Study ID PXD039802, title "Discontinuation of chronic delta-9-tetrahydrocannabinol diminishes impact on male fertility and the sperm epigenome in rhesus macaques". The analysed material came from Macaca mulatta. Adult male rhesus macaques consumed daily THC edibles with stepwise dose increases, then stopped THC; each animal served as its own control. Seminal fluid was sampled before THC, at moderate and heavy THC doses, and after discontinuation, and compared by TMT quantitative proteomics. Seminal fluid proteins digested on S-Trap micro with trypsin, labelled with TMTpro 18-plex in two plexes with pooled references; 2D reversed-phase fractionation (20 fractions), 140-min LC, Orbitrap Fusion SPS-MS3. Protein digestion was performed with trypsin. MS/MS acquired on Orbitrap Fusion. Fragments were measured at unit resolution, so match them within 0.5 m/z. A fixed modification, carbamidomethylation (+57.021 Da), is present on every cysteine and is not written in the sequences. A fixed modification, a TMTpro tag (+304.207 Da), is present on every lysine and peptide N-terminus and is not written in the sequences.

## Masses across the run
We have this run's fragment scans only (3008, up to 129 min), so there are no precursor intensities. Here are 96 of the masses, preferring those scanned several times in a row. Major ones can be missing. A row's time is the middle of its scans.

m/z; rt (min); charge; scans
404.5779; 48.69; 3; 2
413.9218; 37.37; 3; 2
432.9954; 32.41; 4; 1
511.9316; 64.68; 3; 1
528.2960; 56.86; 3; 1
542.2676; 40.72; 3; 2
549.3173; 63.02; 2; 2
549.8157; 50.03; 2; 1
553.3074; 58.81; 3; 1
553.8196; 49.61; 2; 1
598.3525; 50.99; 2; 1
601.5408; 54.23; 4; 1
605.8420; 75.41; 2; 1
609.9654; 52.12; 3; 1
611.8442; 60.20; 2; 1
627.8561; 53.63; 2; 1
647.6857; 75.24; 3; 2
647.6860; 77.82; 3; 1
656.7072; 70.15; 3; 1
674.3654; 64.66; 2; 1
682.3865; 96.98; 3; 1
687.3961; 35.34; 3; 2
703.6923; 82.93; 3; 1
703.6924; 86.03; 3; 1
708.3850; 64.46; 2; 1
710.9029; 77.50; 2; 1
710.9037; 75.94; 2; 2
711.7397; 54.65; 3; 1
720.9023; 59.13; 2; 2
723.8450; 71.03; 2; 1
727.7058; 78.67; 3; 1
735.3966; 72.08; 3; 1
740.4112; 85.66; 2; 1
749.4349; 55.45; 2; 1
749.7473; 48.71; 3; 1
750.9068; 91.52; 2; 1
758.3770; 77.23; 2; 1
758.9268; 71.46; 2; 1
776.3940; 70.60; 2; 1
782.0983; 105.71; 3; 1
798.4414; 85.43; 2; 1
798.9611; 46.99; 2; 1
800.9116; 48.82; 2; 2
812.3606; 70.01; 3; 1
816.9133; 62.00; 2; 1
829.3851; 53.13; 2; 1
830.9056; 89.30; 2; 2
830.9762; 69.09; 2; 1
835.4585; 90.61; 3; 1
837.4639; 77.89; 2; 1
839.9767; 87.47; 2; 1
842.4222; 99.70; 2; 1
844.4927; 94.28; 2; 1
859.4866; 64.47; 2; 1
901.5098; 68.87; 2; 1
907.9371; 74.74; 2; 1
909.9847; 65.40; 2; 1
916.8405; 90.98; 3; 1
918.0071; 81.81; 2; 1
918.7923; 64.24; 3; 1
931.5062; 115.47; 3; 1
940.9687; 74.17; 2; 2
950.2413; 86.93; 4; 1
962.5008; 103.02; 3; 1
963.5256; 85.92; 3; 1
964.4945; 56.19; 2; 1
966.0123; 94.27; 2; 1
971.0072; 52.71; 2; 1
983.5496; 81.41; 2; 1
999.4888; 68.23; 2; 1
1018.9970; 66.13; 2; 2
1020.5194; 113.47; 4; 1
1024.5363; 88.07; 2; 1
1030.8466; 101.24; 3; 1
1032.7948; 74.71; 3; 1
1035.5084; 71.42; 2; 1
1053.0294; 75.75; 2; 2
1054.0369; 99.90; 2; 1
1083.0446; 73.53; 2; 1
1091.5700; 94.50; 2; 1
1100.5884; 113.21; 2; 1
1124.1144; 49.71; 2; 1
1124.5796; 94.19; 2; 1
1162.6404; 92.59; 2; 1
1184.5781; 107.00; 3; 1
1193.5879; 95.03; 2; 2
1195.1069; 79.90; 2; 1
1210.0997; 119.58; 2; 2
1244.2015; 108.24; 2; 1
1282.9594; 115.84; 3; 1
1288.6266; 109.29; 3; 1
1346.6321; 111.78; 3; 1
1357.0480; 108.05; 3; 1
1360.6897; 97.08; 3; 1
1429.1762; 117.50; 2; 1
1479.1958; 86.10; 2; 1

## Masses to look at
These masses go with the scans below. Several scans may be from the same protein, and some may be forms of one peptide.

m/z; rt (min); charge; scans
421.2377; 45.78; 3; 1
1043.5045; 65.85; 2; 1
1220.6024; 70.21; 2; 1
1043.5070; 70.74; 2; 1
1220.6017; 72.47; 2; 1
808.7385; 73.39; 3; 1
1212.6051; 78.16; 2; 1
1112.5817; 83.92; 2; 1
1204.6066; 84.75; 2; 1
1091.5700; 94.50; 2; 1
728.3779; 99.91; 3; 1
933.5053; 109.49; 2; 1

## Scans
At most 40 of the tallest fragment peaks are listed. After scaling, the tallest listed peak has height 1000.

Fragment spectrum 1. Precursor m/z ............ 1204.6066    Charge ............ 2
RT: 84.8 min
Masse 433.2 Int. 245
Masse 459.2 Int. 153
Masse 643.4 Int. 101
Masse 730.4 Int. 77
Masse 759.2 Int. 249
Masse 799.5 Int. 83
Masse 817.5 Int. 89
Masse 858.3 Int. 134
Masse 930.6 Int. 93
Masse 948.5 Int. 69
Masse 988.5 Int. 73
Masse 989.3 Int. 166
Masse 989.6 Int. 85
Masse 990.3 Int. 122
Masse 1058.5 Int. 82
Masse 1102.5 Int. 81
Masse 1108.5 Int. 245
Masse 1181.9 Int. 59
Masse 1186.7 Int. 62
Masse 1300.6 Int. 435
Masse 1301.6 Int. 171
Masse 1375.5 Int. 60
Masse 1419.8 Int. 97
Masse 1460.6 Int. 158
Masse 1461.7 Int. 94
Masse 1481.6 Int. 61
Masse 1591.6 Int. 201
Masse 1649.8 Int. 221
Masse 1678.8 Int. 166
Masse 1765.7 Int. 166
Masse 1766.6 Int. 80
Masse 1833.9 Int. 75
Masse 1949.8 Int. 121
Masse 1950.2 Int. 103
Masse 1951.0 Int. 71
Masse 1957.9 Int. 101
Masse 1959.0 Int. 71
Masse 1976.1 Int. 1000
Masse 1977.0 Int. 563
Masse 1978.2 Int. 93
Best candidate: QPLSSMCPTIMVGQDGQVR
How sure: 99%
From: Glutathione hydrolase (LOC700936, A0A5F7ZVA7)
Assigned peaks: b1 433.2; y4 459.2; b3 643.4; b4 730.4; y7 759.2; b5-H2O 799.5; b5 817.5; y8 858.3; b6-H2O 930.6; b6 948.5; y18 2+ 988.5; y9 989.3; y10 1102.5; b7 1108.5; y11-NH3 1186.7; y12 1300.6; y12 isotope 1301.6; b10 1419.8; y13 1460.6; y13 isotope 1461.7; y14 1591.6; b12 1649.8; y15 1678.8; y16 1765.7; y16 isotope 1766.6; b15 1949.8; y18-H2O 1957.9; y18 1976.1; y18 isotope 1977.0

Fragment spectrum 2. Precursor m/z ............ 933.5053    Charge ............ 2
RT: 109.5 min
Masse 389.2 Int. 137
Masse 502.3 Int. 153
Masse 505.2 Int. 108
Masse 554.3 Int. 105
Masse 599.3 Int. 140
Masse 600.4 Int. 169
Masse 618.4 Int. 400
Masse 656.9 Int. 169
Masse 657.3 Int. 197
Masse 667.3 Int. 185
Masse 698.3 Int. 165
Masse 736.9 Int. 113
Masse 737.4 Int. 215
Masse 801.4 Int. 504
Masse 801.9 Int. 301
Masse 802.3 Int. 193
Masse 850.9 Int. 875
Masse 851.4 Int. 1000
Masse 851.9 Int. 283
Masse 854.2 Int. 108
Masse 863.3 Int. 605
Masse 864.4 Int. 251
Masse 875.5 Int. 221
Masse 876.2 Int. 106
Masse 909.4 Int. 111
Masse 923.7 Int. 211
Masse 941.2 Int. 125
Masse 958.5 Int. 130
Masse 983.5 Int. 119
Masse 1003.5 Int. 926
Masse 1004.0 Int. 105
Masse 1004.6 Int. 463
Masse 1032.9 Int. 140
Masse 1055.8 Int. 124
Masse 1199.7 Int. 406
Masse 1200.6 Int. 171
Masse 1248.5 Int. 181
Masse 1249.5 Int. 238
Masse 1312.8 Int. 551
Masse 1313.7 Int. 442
Best candidate: TVIEQQPVLCEVF
How sure: 99%
From: Glutathione hydrolase (LOC700936, A0A5F7ZVA7)
Assigned peaks: b2 505.2; y4 554.3; b3-H2O 600.4; b3 618.4; y5 667.3; y7 863.3; y7 isotope 864.4; b5 875.5; b6 1003.5; b8 1199.7; b8 isotope 1200.6; y10 1248.5; b9 1312.8; b9 isotope 1313.7

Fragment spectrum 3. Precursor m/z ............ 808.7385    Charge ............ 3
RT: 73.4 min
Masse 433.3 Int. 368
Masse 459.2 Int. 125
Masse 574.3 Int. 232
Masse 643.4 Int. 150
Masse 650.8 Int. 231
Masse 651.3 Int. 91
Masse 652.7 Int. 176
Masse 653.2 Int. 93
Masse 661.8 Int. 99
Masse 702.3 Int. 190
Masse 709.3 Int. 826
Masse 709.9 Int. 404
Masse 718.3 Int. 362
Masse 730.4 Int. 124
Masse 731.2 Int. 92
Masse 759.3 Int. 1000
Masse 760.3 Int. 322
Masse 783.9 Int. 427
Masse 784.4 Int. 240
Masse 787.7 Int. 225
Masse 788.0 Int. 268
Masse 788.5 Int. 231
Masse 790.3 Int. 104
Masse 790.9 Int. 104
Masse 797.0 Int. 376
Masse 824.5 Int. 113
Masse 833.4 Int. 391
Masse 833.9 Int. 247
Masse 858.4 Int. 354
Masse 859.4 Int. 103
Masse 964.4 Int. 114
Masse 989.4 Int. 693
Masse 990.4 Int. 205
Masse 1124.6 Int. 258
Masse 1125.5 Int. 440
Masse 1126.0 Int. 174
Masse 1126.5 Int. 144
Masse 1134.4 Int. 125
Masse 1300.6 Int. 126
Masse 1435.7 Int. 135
Against scan 1, the neutral mass is about 16.00 Da heavier. The peaks in common include that scan's b1, b3, b4, y4, y7, y8, y9 and y12. Shifted by that mass: that scan's b6 to 964.4, b7 to 1124.6, b10 to 1435.7.
Best candidate: QPLSSM[Oxidation]CPTIMVGQDGQVR
How sure: 99%
From: Glutathione hydrolase (LOC700936, A0A5F7ZVA7)
Assigned peaks: b1 433.3; y4 459.2; y5 574.3; b3 643.4; y12 2+ 650.8; b9-H2O 2+ 652.7; b9 2+ 661.8; y6 702.3; b10-H2O 2+ 709.3; b10 2+ 718.3; b4 730.4; y7 759.3; y7 isotope 760.3; b11 2+ 783.9; b12-H2O 2+ 824.5; b12 2+ 833.4; y8 858.4; y8 isotope 859.4; b6 964.4; y9 989.4; y9 isotope 990.4; b7 1124.6; b18 2+ 1125.5; y12 1300.6; b10 1435.7

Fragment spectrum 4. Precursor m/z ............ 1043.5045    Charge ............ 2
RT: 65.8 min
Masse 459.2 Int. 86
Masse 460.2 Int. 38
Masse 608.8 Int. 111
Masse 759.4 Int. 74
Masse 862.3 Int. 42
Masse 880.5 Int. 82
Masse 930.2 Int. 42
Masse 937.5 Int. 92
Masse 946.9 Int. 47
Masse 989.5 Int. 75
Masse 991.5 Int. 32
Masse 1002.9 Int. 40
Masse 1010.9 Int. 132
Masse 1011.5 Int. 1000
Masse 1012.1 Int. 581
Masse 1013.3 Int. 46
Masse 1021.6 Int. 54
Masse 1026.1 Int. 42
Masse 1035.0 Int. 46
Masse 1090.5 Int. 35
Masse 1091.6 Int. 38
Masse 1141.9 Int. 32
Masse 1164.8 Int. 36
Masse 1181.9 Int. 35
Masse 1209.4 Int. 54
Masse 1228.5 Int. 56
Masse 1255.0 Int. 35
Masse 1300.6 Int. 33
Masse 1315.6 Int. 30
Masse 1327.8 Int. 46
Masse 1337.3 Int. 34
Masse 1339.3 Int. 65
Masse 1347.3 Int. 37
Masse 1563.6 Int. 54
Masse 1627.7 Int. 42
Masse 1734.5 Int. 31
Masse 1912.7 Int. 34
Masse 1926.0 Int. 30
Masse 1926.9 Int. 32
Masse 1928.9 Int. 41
Compared with scan 3, the neutral mass is about 338.20 Da lighter. The peaks in common include that scan's y4, y7, y9 and y12.
Best candidate: SSM[Oxidation]CPTIMVGQDGQVR
How sure: 65%
From: Glutathione hydrolase (LOC700936, A0A5F7ZVA7), if the peptide is right
Assigned peaks: y4 459.2; y7 759.4; y9 989.5; b8 1228.5; y12 1300.6; b9 1327.8; b12 1627.7

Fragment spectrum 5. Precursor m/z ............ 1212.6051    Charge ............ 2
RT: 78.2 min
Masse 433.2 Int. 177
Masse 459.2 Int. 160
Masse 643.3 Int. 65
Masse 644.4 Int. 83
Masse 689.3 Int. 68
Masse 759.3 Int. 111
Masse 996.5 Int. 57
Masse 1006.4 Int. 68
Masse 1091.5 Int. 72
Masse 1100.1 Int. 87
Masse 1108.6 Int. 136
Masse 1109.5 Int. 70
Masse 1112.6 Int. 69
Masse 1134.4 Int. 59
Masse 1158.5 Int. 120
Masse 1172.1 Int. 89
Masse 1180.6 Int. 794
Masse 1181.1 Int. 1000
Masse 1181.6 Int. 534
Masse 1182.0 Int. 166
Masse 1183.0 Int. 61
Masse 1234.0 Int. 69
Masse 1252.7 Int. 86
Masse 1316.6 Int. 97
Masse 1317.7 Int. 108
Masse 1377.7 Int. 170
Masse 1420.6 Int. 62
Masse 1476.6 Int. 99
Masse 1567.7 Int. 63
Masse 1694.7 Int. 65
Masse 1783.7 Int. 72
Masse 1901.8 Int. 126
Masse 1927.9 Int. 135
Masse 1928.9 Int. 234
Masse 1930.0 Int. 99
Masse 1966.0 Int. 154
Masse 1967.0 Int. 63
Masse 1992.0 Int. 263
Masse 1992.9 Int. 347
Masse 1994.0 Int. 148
The same neutral mass as scan 3, at another charge, but 5 min later. A modification may sit on another residue here, which would move the fragments between the two sites. Shared peaks include scan 3's b1, b3, y4 and y7.
Best candidate: QPLSSMCPTIM[Oxidation]VGQDGQVR
How sure: 90%
From: Glutathione hydrolase (LOC700936, A0A5F7ZVA7)
Assigned peaks: b1 433.2; y4 459.2; b3 643.3; y7 759.3; y18 2+ 996.5; b7-NH3 1091.5; b7 1108.6; b7 isotope 1109.5; y12 1316.6; y13 1476.6; y15 1694.7; b15 1966.0; b15 isotope 1967.0; y18 1992.0; y18 isotope 1992.9

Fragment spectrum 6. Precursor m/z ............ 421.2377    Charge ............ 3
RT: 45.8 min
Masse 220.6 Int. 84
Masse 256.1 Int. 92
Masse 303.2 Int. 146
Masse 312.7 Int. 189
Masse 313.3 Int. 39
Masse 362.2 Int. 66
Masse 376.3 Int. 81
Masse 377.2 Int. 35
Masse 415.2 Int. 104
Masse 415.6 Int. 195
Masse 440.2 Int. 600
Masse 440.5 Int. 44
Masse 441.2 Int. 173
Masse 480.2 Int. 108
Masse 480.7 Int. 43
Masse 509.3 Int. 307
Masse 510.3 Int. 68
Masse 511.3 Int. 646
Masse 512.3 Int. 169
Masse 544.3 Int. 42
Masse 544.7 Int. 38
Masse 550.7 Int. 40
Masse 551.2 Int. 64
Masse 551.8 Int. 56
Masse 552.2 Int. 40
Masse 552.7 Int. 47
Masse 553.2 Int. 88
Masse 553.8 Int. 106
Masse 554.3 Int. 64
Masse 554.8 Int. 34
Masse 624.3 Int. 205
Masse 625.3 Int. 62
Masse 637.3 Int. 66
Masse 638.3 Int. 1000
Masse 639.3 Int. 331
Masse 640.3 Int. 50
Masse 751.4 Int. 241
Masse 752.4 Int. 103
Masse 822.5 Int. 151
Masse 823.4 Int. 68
Best candidate: GFELAHQR
How sure: 99%
From: Glutathione hydrolase (LOC700936, A0A5F7ZVA7)
Assigned peaks: y3 2+ 220.6; y4 2+ 256.1; y2 303.2; y5 2+ 312.7; b1 362.2; b4 2+ 376.3; prec-H2O 3+ 415.6; y3 440.2; b6 2+ 480.2; b2 509.3; b2 isotope 510.3; y4 511.3; y4 isotope 512.3; b7 2+ 544.3; y5 624.3; y5 isotope 625.3; b3 638.3; b3 isotope 639.3; b4 751.4; b4 isotope 752.4; b5 822.5; b5 isotope 823.4

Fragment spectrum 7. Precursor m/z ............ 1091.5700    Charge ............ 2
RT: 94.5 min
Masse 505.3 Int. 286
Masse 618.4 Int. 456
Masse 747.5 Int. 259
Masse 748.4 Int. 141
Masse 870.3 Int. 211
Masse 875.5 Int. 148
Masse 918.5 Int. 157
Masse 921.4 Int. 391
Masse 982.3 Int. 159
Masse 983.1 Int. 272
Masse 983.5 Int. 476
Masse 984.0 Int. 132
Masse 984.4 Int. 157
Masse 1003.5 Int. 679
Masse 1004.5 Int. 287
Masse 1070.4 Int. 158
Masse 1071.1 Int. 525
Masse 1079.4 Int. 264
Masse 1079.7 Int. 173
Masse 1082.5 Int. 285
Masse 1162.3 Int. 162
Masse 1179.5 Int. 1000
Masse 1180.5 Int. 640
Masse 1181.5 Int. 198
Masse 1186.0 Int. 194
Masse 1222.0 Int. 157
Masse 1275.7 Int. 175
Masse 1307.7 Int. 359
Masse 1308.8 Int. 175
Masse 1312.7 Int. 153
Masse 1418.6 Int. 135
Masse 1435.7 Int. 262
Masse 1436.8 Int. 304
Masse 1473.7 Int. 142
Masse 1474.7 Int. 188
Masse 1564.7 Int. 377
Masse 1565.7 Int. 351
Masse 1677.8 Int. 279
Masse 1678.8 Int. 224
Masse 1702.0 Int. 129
Compared with scan 2, the neutral mass is about 316.13 Da heavier. The peaks in common include that scan's b2, b3, b5, b6 and b9. Moved by the same mass: scan 2's y4 to 870.3 (y6 here), y5 to 983.5 (y7 here), y7 to 1179.5 (y9 here), y10 to 1564.7 (y12 here).
Best candidate: TVIEQQPVLCEVFCR
How sure: 99%
From: Glutathione hydrolase (LOC700936, A0A5F7ZVA7)
Assigned peaks: b2 505.3; b3 618.4; b4 747.5; b4 isotope 748.4; y6 870.3; b5 875.5; y7 983.5; b6 1003.5; b6 isotope 1004.5; y8 1082.5; y9 1179.5; y9 isotope 1180.5; y10 1307.7; y10 isotope 1308.8; b9 1312.7; y11-NH3 1418.6; y11 1435.7; y12 1564.7; y12 isotope 1565.7; y13 1677.8; y13 isotope 1678.8

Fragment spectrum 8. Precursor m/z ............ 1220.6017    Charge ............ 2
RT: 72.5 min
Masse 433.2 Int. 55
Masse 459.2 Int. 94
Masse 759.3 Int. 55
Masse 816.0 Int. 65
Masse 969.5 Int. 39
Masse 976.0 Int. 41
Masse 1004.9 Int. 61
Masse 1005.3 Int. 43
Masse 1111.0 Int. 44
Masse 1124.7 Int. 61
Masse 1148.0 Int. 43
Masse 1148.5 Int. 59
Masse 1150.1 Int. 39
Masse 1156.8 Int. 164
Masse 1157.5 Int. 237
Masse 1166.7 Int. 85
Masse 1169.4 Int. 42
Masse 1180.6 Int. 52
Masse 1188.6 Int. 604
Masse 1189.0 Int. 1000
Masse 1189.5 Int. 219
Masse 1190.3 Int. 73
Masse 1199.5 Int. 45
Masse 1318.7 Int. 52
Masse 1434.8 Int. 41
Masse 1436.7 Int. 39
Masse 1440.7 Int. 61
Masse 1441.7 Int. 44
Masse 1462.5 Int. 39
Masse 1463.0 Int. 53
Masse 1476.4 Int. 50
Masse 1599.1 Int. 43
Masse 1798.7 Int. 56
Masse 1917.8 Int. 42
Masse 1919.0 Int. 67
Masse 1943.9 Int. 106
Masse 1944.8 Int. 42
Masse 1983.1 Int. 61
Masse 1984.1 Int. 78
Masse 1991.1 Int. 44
Against scan 5, the neutral mass is about 15.99 Da heavier. Recurring here: that scan's b1, y4 and y7. Moved by the same mass: scan 5's b7 to 1124.7.
Best candidate: QPLSSM[Oxidation]CPTIM[Oxidation]VGQDGQVR
How sure: 90%
From: Glutathione hydrolase (LOC700936, A0A5F7ZVA7)
Assigned peaks: b1 433.2; y4 459.2; y7 759.3; y9 1005.3; b7 1124.7

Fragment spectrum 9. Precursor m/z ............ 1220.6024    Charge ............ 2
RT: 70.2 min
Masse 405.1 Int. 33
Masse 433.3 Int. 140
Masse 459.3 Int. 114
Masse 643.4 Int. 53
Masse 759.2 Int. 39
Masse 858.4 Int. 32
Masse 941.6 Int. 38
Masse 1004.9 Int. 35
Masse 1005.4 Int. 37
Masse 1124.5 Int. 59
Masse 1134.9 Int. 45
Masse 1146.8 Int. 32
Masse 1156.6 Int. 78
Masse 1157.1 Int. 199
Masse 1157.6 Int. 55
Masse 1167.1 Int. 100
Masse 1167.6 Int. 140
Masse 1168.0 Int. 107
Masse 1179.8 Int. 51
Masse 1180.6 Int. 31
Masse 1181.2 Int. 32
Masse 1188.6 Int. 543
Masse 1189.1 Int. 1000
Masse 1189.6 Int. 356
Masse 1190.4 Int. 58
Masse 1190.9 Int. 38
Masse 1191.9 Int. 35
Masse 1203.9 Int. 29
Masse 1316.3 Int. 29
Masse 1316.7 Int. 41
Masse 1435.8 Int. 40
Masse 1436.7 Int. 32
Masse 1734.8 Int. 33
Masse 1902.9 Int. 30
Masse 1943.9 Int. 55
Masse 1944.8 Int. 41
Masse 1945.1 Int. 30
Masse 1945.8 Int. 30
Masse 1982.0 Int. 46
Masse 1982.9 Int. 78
Same precursor as scan 8, but 2 min earlier. Recurring here: scan 8's b1, b7, y4, y7 and y9.
Best candidate: QPLSSM[Oxidation]CPTIM[Oxidation]VGQDGQVR
How sure: 90%
From: Glutathione hydrolase (LOC700936, A0A5F7ZVA7)
Assigned peaks: a1 405.1; b1 433.3; y4 459.3; b3 643.4; y7 759.2; y8 858.4; y9 1005.4; b7 1124.5; y12 1316.7; b10 1435.8; b10 isotope 1436.7; b15 1982.0

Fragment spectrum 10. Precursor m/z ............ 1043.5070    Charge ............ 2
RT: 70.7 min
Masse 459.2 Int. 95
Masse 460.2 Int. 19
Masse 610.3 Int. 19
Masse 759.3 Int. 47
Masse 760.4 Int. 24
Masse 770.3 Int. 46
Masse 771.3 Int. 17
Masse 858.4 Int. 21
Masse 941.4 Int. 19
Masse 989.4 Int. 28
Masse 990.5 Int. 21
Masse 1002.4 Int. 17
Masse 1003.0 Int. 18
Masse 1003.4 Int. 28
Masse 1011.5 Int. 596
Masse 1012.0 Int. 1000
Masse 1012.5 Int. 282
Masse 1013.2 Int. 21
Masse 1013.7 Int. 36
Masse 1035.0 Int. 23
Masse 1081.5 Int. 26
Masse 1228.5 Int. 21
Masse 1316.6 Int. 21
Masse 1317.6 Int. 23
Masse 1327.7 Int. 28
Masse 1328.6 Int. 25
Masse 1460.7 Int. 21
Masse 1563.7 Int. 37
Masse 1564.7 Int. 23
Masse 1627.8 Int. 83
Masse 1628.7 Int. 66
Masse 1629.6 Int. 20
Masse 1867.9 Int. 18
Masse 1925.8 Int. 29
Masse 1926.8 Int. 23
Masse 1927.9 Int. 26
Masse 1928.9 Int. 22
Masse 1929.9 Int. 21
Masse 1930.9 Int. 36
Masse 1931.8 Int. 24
Compared with scan 3, this peptide measures about 338.19 Da lighter. The peaks in common include that scan's y4, y7 and y8.
Best candidate: SSMCPTIM[Oxidation]VGQDGQVR
How sure: 85%
From: Glutathione hydrolase (LOC700936, A0A5F7ZVA7)
Assigned peaks: y4 459.2; y4 isotope 460.2; b3 610.3; y7 759.3; y7 isotope 760.4; b4 770.3; b4 isotope 771.3; y8 858.4; b7 1081.5; b8 1228.5; y12 1316.6; b9 1327.7; b9 isotope 1328.6; b12 1627.8; b12 isotope 1628.7

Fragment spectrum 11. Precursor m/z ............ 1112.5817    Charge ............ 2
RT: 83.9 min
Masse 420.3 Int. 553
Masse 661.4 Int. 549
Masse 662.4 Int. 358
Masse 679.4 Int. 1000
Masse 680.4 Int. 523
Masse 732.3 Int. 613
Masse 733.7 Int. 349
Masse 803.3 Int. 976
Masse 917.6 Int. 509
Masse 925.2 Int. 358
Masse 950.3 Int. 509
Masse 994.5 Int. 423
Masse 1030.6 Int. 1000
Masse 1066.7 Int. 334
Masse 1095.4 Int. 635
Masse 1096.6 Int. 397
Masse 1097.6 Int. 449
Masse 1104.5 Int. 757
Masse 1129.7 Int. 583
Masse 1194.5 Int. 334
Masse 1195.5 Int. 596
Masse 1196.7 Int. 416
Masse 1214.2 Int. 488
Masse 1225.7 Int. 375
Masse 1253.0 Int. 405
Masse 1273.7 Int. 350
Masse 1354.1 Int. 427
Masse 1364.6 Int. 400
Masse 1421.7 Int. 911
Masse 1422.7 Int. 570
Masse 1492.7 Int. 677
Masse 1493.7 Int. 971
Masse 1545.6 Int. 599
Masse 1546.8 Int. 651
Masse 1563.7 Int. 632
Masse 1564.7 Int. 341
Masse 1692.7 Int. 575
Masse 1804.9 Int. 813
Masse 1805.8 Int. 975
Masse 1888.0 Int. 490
Best candidate: DIQAAGGIVTAEDLNNYR
How sure: 99%
From: Glutathione hydrolase (LOC700936, A0A5F7ZVA7)
Assigned peaks: b1 420.3; b3 661.4; y5 679.4; y5 isotope 680.4; b4 732.3; b5 803.3; b7 917.6; y8 994.5; b8 1030.6; y9 1095.4; y9 isotope 1096.6; b9 1129.7; y10 1194.5; y12 1364.6; y13 1421.7; y13 isotope 1422.7; y14 1492.7; b13 1545.6; y15 1563.7; y15 isotope 1564.7; y17 1804.9; y17 isotope 1805.8

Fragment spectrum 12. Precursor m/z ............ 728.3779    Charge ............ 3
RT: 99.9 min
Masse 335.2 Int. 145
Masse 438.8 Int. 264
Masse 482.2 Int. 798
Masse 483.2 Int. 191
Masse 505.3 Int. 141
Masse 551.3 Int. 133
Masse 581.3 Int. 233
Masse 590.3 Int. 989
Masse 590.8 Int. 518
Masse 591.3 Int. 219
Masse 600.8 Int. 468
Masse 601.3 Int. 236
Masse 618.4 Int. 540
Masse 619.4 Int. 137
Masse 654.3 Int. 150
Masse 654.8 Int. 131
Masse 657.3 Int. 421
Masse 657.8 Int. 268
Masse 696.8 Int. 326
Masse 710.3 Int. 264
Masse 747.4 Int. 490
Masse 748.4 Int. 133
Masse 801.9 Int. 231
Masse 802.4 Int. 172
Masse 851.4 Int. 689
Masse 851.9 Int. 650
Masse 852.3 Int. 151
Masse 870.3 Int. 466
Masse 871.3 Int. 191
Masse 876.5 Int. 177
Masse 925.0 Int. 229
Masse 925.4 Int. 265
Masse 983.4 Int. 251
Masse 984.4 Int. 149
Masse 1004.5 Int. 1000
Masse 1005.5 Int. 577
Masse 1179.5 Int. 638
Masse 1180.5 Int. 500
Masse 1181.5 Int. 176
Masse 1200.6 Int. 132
Compared with scan 7, this peptide measures about 0.99 Da heavier. Shared peaks include scan 7's b2, b3, b4, y6, y7 and y9.
Best candidate: TVIEQ[Deamidated]QPVLCEVFCR
How sure: 95%
From: Glutathione hydrolase (LOC700936, A0A5F7ZVA7)
Assigned peaks: y2 335.2; b5 2+ 438.8; y3 482.2; y3 isotope 483.2; b2 505.3; b7 2+ 551.3; y4 581.3; y9 2+ 590.3; b8 2+ 600.8; b3 618.4; b3 isotope 619.4; y10 2+ 654.3; b9 2+ 657.3; y5 710.3; b4 747.4; b4 isotope 748.4; b11 2+ 801.9; b12 2+ 851.4; y6 870.3; y6 isotope 871.3; b5 876.5; b13 2+ 925.4; y7 983.4; y7 isotope 984.4; b6 1004.5; b6 isotope 1005.5; y9 1179.5; y9 isotope 1180.5; b8 1200.6

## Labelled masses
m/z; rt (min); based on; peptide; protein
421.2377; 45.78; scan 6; GFELAHQR; Glutathione hydrolase (A0A5F7ZVA7)
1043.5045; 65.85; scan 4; SSM[Oxidation]CPTIMVGQDGQVR (uncertain); Glutathione hydrolase (A0A5F7ZVA7), if the peptide is right
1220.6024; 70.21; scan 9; QPLSSM[Oxidation]CPTIM[Oxidation]VGQDGQVR; Glutathione hydrolase (A0A5F7ZVA7)
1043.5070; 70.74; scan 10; SSMCPTIM[Oxidation]VGQDGQVR; Glutathione hydrolase (A0A5F7ZVA7)
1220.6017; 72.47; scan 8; QPLSSM[Oxidation]CPTIM[Oxidation]VGQDGQVR; Glutathione hydrolase (A0A5F7ZVA7)
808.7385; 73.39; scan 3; QPLSSM[Oxidation]CPTIMVGQDGQVR; Glutathione hydrolase (A0A5F7ZVA7)
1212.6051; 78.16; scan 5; QPLSSMCPTIM[Oxidation]VGQDGQVR; Glutathione hydrolase (A0A5F7ZVA7)
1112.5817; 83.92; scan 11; DIQAAGGIVTAEDLNNYR; Glutathione hydrolase (A0A5F7ZVA7)
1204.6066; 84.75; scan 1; QPLSSMCPTIMVGQDGQVR; Glutathione hydrolase (A0A5F7ZVA7)
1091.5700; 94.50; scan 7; TVIEQQPVLCEVFCR; Glutathione hydrolase (A0A5F7ZVA7)
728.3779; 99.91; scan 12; TVIEQ[Deamidated]QPVLCEVFCR; Glutathione hydrolase (A0A5F7ZVA7)
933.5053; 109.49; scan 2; TVIEQQPVLCEVF; Glutathione hydrolase (A0A5F7ZVA7)

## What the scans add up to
- Scans 1, 2, 3, 5, 6, 7, 8, 9, 10, 11 and 12: 6 peptides of Glutathione hydrolase (LOC700936, A0A5F7ZVA7). These scans cover residues 135-142, 178-192, 235-252 and 443-461 of its 564 residues. Scan 4 may belong here too.